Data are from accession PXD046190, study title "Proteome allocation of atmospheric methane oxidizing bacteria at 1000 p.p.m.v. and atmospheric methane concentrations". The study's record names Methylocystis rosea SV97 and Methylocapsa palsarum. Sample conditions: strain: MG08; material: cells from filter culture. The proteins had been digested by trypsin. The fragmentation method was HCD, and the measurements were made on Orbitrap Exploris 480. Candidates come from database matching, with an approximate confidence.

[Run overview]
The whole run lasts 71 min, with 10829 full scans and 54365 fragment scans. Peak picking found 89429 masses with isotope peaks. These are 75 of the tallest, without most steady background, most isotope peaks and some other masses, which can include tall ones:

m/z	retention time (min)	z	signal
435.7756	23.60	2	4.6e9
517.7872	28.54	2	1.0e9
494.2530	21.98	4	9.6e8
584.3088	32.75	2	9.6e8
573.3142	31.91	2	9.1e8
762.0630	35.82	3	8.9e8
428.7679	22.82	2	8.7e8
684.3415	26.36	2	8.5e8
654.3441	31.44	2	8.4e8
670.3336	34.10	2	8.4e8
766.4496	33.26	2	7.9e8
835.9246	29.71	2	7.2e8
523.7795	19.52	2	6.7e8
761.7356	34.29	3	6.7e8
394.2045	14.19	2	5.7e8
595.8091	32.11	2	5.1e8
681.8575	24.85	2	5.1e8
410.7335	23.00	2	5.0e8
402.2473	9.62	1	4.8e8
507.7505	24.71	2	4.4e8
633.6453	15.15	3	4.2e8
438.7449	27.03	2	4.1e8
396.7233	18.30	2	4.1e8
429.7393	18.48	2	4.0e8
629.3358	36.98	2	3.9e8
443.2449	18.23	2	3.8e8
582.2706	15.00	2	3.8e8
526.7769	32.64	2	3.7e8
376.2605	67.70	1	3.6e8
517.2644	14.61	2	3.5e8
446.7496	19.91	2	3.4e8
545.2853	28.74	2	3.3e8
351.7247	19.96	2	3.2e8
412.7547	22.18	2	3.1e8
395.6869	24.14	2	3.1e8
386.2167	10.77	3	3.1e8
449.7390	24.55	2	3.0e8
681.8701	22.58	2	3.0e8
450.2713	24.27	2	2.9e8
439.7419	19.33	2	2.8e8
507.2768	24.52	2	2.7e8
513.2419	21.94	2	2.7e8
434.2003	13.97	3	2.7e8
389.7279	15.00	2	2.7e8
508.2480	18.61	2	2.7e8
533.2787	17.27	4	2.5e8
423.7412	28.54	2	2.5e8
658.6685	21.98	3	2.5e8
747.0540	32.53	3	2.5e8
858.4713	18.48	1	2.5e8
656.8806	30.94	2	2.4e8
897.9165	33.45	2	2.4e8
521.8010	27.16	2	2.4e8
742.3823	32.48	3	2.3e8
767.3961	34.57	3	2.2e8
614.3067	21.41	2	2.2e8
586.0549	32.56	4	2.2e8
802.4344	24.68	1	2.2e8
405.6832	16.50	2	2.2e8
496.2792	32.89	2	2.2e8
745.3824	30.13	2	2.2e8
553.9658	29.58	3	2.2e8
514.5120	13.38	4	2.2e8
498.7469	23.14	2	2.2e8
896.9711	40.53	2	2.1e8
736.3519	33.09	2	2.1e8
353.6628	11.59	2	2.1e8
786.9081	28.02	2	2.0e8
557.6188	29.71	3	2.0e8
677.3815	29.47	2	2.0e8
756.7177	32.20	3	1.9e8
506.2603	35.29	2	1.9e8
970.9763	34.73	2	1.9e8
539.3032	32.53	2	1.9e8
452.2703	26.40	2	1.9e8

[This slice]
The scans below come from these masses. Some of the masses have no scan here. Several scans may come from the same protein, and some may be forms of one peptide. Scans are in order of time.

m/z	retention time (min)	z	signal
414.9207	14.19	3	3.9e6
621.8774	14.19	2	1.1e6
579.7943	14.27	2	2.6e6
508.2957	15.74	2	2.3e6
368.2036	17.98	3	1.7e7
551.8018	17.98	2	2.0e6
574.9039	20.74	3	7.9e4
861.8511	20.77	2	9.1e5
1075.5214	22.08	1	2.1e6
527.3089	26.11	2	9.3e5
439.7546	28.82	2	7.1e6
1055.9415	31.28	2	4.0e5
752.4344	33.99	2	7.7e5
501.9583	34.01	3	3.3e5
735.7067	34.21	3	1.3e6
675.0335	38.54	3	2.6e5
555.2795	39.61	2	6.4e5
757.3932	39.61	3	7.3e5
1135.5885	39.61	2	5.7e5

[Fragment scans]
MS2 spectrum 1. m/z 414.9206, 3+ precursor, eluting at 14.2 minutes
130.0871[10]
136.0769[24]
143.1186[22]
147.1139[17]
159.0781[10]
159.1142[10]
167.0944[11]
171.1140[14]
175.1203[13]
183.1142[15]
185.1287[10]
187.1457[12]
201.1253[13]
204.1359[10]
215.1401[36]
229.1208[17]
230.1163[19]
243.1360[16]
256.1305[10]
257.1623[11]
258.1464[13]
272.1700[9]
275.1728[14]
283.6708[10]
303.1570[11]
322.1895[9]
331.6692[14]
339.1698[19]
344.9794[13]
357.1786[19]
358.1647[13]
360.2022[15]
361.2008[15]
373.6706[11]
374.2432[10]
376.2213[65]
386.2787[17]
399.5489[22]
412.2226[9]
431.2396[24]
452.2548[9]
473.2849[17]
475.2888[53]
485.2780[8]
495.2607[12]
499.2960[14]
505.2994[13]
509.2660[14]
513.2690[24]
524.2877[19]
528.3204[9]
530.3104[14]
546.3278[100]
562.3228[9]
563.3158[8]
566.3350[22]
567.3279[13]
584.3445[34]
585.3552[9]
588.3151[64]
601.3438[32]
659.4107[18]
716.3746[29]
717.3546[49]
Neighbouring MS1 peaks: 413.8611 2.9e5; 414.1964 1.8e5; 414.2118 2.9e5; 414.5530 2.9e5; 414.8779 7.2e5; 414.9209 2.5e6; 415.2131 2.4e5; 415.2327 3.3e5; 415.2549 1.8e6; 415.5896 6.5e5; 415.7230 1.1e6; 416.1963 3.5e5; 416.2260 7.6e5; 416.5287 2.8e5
Possible peptides:
- VKPSATIAVTQK (secure)
Peak assignments:
* 130.0871 = y1-17
* 147.1139 = y1
* 256.1305 = int(PSA)
* 257.1623 = y2-18
* 258.1464 = y2-17
* 275.1728 = y2
* 283.6708 = b6-18(2+)
* 357.1786 = int(PSAT)
* 376.2213 = y3
* 475.2888 = y4
* 499.2960 = y10-18(2+)
* 528.3204 = y5-18
* 546.3278 = y5
* 566.3350 = b6-18
* 584.3445 = b6
* 659.4107 = y6

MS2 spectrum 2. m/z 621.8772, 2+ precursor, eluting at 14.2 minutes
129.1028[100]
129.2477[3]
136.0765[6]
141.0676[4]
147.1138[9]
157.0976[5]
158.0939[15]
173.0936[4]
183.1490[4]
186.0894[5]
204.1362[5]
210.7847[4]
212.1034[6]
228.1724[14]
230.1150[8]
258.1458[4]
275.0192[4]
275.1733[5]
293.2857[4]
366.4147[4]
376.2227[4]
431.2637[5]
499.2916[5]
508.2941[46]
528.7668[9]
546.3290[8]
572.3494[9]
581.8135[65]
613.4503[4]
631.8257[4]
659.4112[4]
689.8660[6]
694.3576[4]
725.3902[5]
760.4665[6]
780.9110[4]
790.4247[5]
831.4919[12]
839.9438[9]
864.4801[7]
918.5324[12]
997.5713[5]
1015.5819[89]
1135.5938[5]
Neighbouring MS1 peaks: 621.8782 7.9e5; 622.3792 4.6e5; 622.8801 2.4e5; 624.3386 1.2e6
Same neutral mass as scan 1, at another charge and at about the same time. Recurring here: scan 1's y1, y2, y3, y5 and y6.
Possible peptides:
- VKPSATIAVTQK (secure)
Peak assignments:
* 129.1028 = y1-18
* 147.1138 = y1
* 173.0936 = int(AT)
* 212.1034 = int(TQ-18)
* 228.1724 = b2
* 230.1150 = int(TQ)
* 258.1458 = y2-17
* 275.1733 = y2
* 376.2227 = y3
* 499.2916 = y10-18(2+)
* 508.2941 = y10(2+)
* 546.3290 = y5
* 572.3494 = y11(2+)
* 659.4112 = y6
* 760.4665 = y7
* 831.4919 = y8
* 918.5324 = y9
* 997.5713 = y10-18
* 1015.5819 = y10

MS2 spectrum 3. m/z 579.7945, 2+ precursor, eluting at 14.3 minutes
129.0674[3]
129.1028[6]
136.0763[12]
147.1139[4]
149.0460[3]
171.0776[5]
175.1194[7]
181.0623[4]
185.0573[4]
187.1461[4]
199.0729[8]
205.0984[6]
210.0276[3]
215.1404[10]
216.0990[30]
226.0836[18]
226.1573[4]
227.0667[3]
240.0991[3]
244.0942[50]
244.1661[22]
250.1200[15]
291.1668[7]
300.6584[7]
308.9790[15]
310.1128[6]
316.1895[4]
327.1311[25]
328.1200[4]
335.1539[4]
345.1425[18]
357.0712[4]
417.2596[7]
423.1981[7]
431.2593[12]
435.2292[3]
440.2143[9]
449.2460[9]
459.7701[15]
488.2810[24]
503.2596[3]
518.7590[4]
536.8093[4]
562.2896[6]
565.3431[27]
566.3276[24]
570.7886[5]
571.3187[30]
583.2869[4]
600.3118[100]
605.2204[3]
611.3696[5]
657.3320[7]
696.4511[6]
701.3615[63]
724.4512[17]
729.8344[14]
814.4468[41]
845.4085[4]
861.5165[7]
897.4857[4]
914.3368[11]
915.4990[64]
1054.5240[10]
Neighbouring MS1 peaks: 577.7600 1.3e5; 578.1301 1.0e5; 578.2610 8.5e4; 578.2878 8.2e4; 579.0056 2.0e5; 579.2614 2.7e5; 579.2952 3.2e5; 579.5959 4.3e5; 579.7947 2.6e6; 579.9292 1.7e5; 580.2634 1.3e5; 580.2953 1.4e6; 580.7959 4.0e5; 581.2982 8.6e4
Possible peptides:
- NETLTPAQER (secure)
Peak assignments:
* 175.1194 = y1
* 187.1461 = int(TL-28)
* 215.1404 = int(TL)
* 216.0990 = a2
* 226.0836 = b2-18
* 227.0667 = b2-17
* 244.0942 = b2
* 300.6584 = y5(2+)
* 316.1895 = int(TLT)
* 327.1311 = b3-18
* 345.1425 = b3
* 440.2143 = b4-18
* 449.2460 = y8-18(2+)
* 503.2596 = y4
* 570.7886 = prec-18(2+)
* 583.2869 = y5-17
* 600.3118 = y5
* 701.3615 = y6
* 814.4468 = y7
* 897.4857 = y8-18
* 915.4990 = y8

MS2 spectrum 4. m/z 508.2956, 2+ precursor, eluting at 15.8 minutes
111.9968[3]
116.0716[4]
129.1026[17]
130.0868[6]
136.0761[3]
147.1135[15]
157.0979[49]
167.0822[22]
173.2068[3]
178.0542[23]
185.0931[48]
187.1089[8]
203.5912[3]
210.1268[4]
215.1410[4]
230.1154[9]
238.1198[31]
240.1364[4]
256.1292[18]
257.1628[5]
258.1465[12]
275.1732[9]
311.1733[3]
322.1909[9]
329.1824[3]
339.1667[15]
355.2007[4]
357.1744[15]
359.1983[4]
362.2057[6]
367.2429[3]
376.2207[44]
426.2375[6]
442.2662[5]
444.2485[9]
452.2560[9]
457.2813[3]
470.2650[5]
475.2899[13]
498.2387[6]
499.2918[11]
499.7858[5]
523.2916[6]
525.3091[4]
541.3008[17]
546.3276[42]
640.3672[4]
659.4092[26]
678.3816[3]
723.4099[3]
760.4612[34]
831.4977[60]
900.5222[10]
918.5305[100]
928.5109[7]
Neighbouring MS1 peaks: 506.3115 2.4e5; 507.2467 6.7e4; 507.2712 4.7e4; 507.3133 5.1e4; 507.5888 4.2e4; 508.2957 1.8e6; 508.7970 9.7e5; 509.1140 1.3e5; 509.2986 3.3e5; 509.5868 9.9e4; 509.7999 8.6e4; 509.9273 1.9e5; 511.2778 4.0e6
Against scan 2, the neutral mass is about 227.16 Da lighter. Shared peaks include scan 2's y1, y2, y3, y5, y6, y7, y8 and y9.
Possible peptides:
- PSATIAVTQK (secure)
Peak assignments:
* 129.1026 = y1-18
* 130.0868 = y1-17
* 147.1135 = y1
* 157.0979 = a2
* 167.0822 = b2-18
* 185.0931 = b2
* 215.1410 = int(TI)
* 230.1154 = int(TQ)
* 238.1198 = b3-18
* 256.1292 = b3
* 257.1628 = y2-18
* 258.1465 = y2-17
* 275.1732 = y2
* 329.1824 = a4
* 339.1667 = b4-18
* 357.1744 = b4
* 359.1983 = y3-17
* 376.2207 = y3
* 442.2662 = a5
* 452.2560 = b5-18
* 457.2813 = y4-18
* 470.2650 = b5
* 475.2899 = y4
* 499.2918 = prec-18(2+)
* 499.7858 = prec-17(2+)
* 523.2916 = b6-18
* 541.3008 = b6
* 546.3276 = y5
* 640.3672 = b7
* 659.4092 = y6
* 723.4099 = b8-18
* 760.4612 = y7
* 831.4977 = y8
* 900.5222 = y9-18
* 918.5305 = y9

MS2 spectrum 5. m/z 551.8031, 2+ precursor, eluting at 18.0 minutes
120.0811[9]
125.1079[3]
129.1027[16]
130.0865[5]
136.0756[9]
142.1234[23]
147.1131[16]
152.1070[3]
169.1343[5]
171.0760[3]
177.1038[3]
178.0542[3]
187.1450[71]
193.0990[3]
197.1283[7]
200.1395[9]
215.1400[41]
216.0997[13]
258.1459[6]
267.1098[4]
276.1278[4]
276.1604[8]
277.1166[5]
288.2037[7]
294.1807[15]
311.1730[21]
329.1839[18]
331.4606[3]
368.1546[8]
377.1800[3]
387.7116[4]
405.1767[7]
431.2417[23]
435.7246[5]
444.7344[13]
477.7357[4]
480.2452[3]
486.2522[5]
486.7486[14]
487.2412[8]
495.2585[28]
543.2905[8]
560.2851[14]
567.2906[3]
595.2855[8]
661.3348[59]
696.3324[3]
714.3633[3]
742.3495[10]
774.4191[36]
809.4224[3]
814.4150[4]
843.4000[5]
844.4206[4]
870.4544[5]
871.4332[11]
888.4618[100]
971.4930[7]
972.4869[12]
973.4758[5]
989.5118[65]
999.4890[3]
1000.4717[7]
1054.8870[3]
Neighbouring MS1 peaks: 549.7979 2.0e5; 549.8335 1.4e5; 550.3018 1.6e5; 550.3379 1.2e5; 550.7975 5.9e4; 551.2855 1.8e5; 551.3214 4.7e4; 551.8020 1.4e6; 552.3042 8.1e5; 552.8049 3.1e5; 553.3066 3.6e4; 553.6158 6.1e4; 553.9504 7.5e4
Possible peptides:
- ITNLTEHFK (secure)
Peak assignments:
* 120.0811 = imm. F
* 129.1027 = y1-18
* 130.0865 = y1-17
* 147.1131 = y1
* 187.1450 = a2
* 197.1283 = b2-18
* 215.1400 = b2
* 216.0997 = int(TN)
* 267.1098 = int(EH)
* 294.1807 = y2
* 311.1730 = b3-18
* 329.1839 = b3
* 387.7116 = y6(2+)
* 431.2417 = y3
* 435.7246 = y7-18(2+)
* 444.7344 = y7(2+)
* 486.2522 = y8-18(2+)
* 486.7486 = y8-17(2+)
* 495.2585 = y8(2+)
* 543.2905 = prec-17(2+)
* 560.2851 = y4
* 661.3348 = y5
* 774.4191 = y6
* 809.4224 = b7
* 870.4544 = y7-18
* 871.4332 = y7-17
* 888.4618 = y7
* 971.4930 = y8-18
* 972.4869 = y8-17
* 989.5118 = y8

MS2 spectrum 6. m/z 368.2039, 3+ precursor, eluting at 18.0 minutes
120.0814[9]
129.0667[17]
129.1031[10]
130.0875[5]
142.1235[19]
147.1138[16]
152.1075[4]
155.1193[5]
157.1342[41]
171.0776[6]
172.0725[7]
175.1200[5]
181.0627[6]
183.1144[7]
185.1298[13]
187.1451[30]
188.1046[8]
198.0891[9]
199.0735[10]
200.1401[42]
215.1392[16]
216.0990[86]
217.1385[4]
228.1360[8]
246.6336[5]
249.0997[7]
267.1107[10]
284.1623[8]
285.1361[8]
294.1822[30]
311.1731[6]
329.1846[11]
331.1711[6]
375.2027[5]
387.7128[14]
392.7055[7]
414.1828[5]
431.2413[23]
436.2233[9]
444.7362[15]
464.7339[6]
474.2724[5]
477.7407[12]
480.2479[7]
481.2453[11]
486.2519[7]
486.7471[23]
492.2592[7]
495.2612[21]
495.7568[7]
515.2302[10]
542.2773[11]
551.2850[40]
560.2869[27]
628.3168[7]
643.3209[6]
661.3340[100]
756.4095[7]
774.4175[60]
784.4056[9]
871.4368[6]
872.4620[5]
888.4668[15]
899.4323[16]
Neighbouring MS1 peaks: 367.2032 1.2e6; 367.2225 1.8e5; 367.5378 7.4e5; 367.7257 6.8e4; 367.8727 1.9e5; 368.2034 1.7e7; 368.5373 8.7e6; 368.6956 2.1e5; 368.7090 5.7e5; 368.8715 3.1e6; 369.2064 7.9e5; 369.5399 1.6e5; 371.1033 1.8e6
Same neutral mass as scan 5, in a different charge state and at about the same time. Recurring here: that scan's y3, y4, y5, y6, y6(2+), y7, y7(2+) and y8(2+).
Possible peptides:
- ITNLTEHFK (secure)
Peak assignments:
* 120.0814 = imm. F
* 129.1031 = y1-18
* 130.0875 = y1-17
* 147.1138 = y1
* 187.1451 = a2
* 188.1046 = int(TN-28)
* 198.0891 = int(TN-18)
* 200.1401 = int(NL-28)
* 215.1392 = b2
* 216.0990 = int(TN)
* 228.1360 = int(NL)
* 249.0997 = int(EH-18)
* 267.1107 = int(EH)
* 285.1361 = int(HF)
* 294.1822 = y2
* 311.1731 = b3-18
* 329.1846 = b3
* 331.1711 = y5(2+)
* 387.7128 = y6(2+)
* 414.1828 = int(EHF)
* 431.2413 = y3
* 436.2233 = y7-17(2+)
* 444.7362 = y7(2+)
* 481.2453 = int(LTEH)
* 486.2519 = y8-18(2+)
* 486.7471 = y8-17(2+)
* 495.2612 = y8(2+)
* 515.2302 = int(TEHF)
* 542.2773 = y4-18
* 560.2869 = y4
* 643.3209 = y5-18
* 661.3340 = y5
* 756.4095 = y6-18
* 774.4175 = y6
* 871.4368 = y7-17
* 888.4668 = y7

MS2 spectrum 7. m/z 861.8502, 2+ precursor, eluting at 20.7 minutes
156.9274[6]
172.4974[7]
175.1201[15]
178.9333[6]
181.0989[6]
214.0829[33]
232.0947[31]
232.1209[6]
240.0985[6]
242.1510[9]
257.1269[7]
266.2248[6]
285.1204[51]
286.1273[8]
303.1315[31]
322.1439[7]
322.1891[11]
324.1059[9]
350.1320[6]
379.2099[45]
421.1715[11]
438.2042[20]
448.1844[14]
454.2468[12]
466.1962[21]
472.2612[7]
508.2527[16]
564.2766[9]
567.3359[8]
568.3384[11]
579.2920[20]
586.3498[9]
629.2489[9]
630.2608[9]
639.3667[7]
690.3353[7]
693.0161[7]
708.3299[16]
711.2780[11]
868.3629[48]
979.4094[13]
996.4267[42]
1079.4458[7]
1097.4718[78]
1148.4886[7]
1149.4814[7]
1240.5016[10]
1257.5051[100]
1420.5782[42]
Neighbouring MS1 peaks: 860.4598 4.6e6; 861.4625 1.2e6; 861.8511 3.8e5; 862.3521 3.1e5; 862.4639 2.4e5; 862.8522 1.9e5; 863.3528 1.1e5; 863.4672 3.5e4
Possible peptides:
- SGSAYC(cam)TQC(cam)EAEGFR (secure)
Peak assignments:
* 175.1201 = y1
* 214.0829 = b3-18
* 232.0947 = b3
* 285.1204 = b4-18
* 303.1315 = b4
* 322.1439 = int(SAY)
* 322.1891 = y2
* 324.1059 = int(YC(cam))
* 379.2099 = y3
* 438.2042 = a5
* 448.1844 = b5-18
* 466.1962 = b5
* 508.2527 = y4
* 579.2920 = y5
* 629.2489 = y10(2+)
* 708.3299 = y6
* 868.3629 = y7
* 979.4094 = y8-17
* 996.4267 = y8
* 1097.4718 = y9
* 1257.5051 = y10
* 1420.5782 = y11

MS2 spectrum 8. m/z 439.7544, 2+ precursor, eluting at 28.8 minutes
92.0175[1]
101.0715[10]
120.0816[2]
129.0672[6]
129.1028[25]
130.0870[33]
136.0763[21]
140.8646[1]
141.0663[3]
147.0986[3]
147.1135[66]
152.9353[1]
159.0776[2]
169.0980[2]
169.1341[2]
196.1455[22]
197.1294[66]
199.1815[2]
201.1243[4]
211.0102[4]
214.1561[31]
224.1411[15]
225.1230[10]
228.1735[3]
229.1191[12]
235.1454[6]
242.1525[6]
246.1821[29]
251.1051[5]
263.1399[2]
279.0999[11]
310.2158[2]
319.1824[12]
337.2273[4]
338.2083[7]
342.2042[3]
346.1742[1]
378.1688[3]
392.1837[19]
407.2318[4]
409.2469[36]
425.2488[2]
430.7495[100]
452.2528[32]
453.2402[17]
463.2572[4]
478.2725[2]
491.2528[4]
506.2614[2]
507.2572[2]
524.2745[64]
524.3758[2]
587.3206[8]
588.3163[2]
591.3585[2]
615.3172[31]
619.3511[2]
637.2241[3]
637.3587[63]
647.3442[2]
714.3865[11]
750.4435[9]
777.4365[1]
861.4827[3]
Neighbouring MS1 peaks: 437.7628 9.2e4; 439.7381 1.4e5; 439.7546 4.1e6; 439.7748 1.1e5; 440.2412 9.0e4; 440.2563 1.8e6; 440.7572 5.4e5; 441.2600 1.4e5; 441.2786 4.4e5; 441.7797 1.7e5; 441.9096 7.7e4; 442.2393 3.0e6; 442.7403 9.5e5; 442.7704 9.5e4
Possible peptides:
- QLLDYVK (secure)
Peak assignments:
* 101.0715 = a1
* 129.1028 = y1-18
* 130.0870 = y1-17
* 136.0763 = imm. Y
* 147.1135 = y1
* 201.1243 = int(LD-28)
* 214.1561 = a2
* 224.1411 = b2-18
* 225.1230 = b2-17
* 228.1735 = y2-18
* 229.1191 = int(LD)
* 235.1454 = int(YV-28)
* 242.1525 = b2
* 246.1821 = y2
* 251.1051 = int(DY-28)
* 263.1399 = int(YV)
* 279.0999 = int(DY)
* 319.1824 = y5(2+)
* 337.2273 = b3-18
* 338.2083 = b3-17
* 342.2042 = int(LLD)
* 378.1688 = int(DYV)
* 392.1837 = int(LDY)
* 409.2469 = y3
* 430.7495 = prec-18(2+)
* 452.2528 = b4-18
* 453.2402 = b4-17
* 491.2528 = int(LDYV)
* 506.2614 = y4-18
* 524.2745 = y4
* 615.3172 = b5-18
* 619.3511 = y5-18
* 637.3587 = y5
* 714.3865 = b6-18
* 750.4435 = y6

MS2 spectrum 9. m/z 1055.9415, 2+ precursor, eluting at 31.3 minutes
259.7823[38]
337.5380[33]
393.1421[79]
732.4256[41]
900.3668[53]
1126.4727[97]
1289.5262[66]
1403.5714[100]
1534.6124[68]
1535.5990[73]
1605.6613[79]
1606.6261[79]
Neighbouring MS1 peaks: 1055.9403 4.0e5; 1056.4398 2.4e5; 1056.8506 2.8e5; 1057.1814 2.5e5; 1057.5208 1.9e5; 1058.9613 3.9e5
Possible peptides:
- YNDLAMNYSDETADEMTK (probable)
Peak assignments:
* 393.1421 = b3
* 1126.4727 = y10
* 1289.5262 = y11
* 1403.5714 = y12
* 1534.6124 = y13
* 1605.6613 = y14

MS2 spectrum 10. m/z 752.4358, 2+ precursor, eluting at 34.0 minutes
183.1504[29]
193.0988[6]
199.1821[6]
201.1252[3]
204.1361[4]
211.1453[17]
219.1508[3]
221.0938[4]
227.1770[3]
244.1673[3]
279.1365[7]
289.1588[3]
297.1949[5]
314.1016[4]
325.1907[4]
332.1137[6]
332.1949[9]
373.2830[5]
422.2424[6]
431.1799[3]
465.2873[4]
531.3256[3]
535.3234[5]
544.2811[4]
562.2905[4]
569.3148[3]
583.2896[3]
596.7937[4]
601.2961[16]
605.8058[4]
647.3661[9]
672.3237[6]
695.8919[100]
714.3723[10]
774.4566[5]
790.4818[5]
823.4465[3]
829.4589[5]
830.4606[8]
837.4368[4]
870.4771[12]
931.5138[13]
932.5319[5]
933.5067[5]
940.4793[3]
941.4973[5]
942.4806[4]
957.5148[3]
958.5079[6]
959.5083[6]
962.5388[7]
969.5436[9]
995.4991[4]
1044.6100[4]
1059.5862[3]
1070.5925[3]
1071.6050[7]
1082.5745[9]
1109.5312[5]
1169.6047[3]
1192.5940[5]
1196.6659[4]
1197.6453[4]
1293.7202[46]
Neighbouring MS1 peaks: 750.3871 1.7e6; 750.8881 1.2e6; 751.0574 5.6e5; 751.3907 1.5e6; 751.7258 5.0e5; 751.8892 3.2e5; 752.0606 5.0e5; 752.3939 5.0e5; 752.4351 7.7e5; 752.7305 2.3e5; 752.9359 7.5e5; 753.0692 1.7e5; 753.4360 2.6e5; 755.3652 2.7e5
Possible peptides:
- LPPGGIVGVIGPN(deam)GAGK (secure)
Peak assignments:
* 183.1504 = a2
* 204.1361 = y2
* 211.1453 = b2
* 325.1907 = int(PGGI)
* 332.1949 = y4
* 422.2424 = b5
* 535.3234 = b6
* 544.2811 = y6
* 601.2961 = y7
* 647.3661 = y15(2+)
* 695.8919 = y16(2+)
* 714.3723 = y8
* 790.4818 = b9
* 870.4771 = y10
* 969.5436 = y11
* 1196.6659 = y14
* 1293.7202 = y15

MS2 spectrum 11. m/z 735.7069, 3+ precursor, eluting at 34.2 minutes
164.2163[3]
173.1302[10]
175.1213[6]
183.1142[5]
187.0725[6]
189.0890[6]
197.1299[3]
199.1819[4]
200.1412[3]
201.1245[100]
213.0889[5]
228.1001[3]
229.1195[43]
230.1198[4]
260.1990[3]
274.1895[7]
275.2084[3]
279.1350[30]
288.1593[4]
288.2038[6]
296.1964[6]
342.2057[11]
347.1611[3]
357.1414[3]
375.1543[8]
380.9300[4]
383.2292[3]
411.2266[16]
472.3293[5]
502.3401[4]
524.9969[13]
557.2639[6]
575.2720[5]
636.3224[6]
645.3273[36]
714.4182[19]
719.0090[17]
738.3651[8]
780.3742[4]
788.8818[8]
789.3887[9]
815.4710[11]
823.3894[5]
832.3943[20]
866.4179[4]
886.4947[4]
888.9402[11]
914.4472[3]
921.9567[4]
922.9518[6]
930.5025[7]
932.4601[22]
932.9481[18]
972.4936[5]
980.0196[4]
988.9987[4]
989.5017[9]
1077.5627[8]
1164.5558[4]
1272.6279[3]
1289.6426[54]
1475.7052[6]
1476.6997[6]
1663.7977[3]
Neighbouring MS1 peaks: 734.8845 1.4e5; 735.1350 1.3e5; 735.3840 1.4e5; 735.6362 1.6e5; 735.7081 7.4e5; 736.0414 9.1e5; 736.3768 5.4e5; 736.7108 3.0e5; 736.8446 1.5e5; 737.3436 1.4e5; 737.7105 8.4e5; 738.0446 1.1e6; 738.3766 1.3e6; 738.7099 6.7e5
Possible peptides:
- DIISLSVGEPDFDTPDNIKK isolated at M+2 (probable)
Peak assignments:
* 187.0725 = int(GE)
* 201.1245 = a2
* 213.0889 = int(PD)
* 229.1195 = b2
* 275.2084 = y2
* 288.1593 = int(SLS)
* 342.2057 = b3
* 411.2266 = b4-18
* 502.3401 = y4
* 636.3224 = y11-18(2+)
* 645.3273 = y11(2+)
* 714.4182 = y6
* 738.3651 = y13(2+)
* 815.4710 = y7
* 922.9518 = y17-17(2+)
* 930.5025 = y8
* 1077.5627 = y9
* 1272.6279 = y11-17
* 1289.6426 = y11
* 1475.7052 = y13
* 1476.6997 = y13 13C

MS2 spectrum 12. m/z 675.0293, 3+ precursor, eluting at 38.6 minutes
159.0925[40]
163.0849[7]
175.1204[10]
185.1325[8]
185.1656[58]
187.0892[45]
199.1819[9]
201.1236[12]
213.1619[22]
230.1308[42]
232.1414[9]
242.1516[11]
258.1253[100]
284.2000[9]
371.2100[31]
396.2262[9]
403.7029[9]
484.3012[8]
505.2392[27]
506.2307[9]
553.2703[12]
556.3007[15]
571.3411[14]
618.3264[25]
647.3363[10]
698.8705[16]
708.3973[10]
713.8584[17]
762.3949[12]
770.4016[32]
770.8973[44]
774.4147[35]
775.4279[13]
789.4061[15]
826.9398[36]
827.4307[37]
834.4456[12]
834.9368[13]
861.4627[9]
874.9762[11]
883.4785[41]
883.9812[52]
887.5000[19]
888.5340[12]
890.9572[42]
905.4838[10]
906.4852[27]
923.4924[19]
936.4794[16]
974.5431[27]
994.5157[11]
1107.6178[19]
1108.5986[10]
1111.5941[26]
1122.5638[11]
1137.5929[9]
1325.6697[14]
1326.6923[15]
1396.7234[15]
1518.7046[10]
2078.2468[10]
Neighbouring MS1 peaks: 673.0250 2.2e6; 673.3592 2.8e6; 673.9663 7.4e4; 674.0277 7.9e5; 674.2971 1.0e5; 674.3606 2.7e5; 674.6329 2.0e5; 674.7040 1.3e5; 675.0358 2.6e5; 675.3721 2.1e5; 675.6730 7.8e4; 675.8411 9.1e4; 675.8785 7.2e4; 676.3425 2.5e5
Possible peptides:
- AWLLIDEAHSIGVLGSEGR (secure)
Peak assignments:
* 159.0925 = imm. W
* 175.1204 = y1
* 185.1656 = int(VL-28)
* 201.1236 = int(SI)
* 213.1619 = int(VL)
* 230.1308 = a2
* 232.1414 = y2
* 258.1253 = b2
* 371.2100 = b3
* 484.3012 = b4
* 505.2392 = y5
* 556.3007 = y11(2+)
* 618.3264 = y6
* 647.3363 = y13-18(2+)
* 713.8584 = y14(2+)
* 770.4016 = y15(2+)
* 770.8973 = y15(2+) 13C
* 774.4147 = y8
* 826.9398 = y16(2+)
* 874.9762 = y17-17(2+)
* 883.4785 = y17(2+)
* 883.9812 = y17(2+) 13C
* 887.5000 = y9
* 974.5431 = y10
* 1111.5941 = y11

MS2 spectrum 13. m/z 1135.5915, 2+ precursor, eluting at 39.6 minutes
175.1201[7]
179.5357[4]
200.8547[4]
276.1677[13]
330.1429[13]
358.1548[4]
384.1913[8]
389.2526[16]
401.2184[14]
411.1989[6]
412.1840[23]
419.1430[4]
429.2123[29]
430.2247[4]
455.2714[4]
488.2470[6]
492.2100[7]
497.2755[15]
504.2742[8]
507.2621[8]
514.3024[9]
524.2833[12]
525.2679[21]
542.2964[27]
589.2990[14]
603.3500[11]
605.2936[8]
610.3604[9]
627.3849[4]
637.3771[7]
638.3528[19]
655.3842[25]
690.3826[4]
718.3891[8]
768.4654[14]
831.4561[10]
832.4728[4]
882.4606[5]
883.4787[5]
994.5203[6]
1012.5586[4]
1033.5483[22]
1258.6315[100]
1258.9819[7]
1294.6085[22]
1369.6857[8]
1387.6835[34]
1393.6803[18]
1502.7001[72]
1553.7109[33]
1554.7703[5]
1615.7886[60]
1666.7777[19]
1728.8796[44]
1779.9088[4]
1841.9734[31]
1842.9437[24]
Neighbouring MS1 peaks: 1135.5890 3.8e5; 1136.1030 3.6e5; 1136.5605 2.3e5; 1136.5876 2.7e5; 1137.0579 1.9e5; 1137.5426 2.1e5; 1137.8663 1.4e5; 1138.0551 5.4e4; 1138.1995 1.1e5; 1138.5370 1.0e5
Possible peptides:
- SGANVLLLDEPTNDLDVDTLR (probable)
Peak assignments:
* 175.1201 = y1
* 330.1429 = b4
* 389.2526 = y3
* 401.2184 = a5
* 411.1989 = b5-18
* 412.1840 = b5-17
* 429.2123 = b5
* 504.2742 = y4
* 514.3024 = a6
* 524.2833 = b6-18
* 525.2679 = b6-17
* 542.2964 = b6
* 603.3500 = y5
* 627.3849 = a7
* 637.3771 = b7-18
* 638.3528 = b7-17
* 655.3842 = b7
* 718.3891 = y6
* 768.4654 = b8
* 831.4561 = y7
* 994.5203 = b10-18
* 1258.6315 = y11
* 1369.6857 = y12-18
* 1387.6835 = y12
* 1502.7001 = y13
* 1615.7886 = y14
* 1728.8796 = y15
* 1841.9734 = y16

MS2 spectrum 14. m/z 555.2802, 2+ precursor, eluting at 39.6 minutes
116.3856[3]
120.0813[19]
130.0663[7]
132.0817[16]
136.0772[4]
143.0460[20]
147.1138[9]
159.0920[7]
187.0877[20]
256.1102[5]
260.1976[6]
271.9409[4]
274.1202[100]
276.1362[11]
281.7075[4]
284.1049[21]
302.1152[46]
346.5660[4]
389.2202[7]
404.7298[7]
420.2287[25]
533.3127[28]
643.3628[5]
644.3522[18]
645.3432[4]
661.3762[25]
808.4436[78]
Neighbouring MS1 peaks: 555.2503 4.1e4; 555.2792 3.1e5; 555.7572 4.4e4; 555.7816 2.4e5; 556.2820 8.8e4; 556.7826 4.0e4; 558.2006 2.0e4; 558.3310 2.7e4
Possible peptides:
- DWFQLC(cam)LK (secure)
Peak assignments:
* 120.0813 = imm. F
* 147.1138 = y1
* 159.0920 = imm. W
* 260.1976 = y2
* 274.1202 = a2
* 276.1362 = int(FQ)
* 284.1049 = b2-18
* 302.1152 = b2
* 389.2202 = int(FQL)
* 404.7298 = y6(2+)
* 420.2287 = y3
* 533.3127 = y4
* 644.3522 = y5-17
* 661.3762 = y5
* 808.4436 = y6

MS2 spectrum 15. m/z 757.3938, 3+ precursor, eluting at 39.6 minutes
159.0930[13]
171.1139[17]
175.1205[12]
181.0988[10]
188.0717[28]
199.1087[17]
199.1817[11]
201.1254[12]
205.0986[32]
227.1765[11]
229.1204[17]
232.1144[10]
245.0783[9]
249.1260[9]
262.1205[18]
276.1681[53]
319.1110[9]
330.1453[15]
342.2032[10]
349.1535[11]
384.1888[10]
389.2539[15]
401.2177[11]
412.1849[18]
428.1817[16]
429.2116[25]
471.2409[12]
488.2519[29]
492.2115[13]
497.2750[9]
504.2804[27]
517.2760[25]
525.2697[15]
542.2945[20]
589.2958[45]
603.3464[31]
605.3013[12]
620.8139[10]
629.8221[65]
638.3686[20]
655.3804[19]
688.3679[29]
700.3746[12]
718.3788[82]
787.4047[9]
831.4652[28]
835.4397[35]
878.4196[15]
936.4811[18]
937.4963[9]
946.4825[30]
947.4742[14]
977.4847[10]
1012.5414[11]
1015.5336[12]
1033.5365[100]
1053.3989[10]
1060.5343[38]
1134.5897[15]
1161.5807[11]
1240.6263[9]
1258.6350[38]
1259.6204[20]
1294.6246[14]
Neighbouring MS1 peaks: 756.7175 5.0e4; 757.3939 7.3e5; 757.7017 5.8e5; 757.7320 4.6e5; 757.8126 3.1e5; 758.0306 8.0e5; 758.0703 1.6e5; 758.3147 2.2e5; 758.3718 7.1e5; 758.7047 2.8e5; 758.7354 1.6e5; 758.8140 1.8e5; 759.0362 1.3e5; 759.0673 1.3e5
Same neutral mass as scan 13, at another charge and at about the same time. Shared peaks include scan 13's b7, y1, y3, y4, y5, y6, y7 and y11.
Possible peptides:
- SGANVLLLDEPTNDLDVDTLR (secure)
Peak assignments:
* 175.1205 = y1
* 330.1453 = b4
* 342.2032 = int(LLD)
* 389.2539 = y3
* 401.2177 = a5
* 412.1849 = b5-17
* 428.1817 = int(PTND)
* 429.2116 = b5
* 504.2804 = y4
* 525.2697 = b6-17
* 542.2945 = b6
* 603.3464 = y5
* 620.8139 = y11-18(2+)
* 629.8221 = y11(2+)
* 655.3804 = b7
* 700.3746 = y6-18
* 718.3788 = y6
* 831.4652 = y7
* 946.4825 = y8
* 1012.5414 = b10
* 1060.5343 = y9
* 1161.5807 = y10
* 1240.6263 = y11-18
* 1258.6350 = y11

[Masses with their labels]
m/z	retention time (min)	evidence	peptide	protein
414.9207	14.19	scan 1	VKPSATIAVTQK	Aminotransferase (A0A1I3XVT5)
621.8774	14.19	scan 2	VKPSATIAVTQK	Aminotransferase (A0A1I3XVT5)
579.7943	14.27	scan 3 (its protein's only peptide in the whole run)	NETLTPAQER	rpoD (rests on one peptide)
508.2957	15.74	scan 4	PSATIAVTQK	Aminotransferase (A0A1I3XVT5)
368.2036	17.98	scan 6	ITNLTEHFK	rpsO
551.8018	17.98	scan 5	ITNLTEHFK	rpsO
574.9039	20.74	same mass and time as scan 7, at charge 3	SGSAYC(cam)TQC(cam)EAEGFR	pepN
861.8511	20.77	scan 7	SGSAYC(cam)TQC(cam)EAEGFR	pepN
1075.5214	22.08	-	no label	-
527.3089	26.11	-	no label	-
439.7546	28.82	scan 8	QLLDYVK	rpsO
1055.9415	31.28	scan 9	YNDLAMNYSDETADEMTK	ettA
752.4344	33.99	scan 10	LPPGGIVGVIGPN(deam)GAGK	ettA
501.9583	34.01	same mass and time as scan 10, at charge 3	LPPGGIVGVIGPN(deam)GAGK	ettA
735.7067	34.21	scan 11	DIISLSVGEPDFDTPDNIKK isolated at M+2	Aminotransferase (A0A1I3XVT5)
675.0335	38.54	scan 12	AWLLIDEAHSIGVLGSEGR	8-amino-7-oxononanoate synthase (A0A1I3XZJ1)
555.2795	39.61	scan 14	DWFQLC(cam)LK	pepN
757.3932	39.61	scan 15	SGANVLLLDEPTNDLDVDTLR	ettA
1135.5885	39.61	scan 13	SGANVLLLDEPTNDLDVDTLR	ettA

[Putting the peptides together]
- Scans 1, 2, 4 and 11: 3 peptides of Aminotransferase (SAMN05444581_10488, A0A1I3XVT5). These scans cover residues 11-22 and 32-51 of its 400 residues.
- Scans 5, 6 and 8: 2 peptides of Small ribosomal subunit protein uS15 (rpsO, A0A3G8M2U6, Methylocystis rosea). These scans cover residues 36-44 and 65-71 of its 89 residues.
- Scans 7 and 14: 2 peptides of Aminopeptidase N (pepN, A0ABX6EIG8, Methylocystis rosea). These scans cover residues 118-132 and 319-326 of its 878 residues.
- Scans 9, 10, 13 and 15: 3 peptides of Energy-dependent translational throttle protein EttA (ettA, A0A3G8M7Q9, Methylocystis rosea). These scans cover residues 105-122, 341-357 and 456-476 of its 550 residues.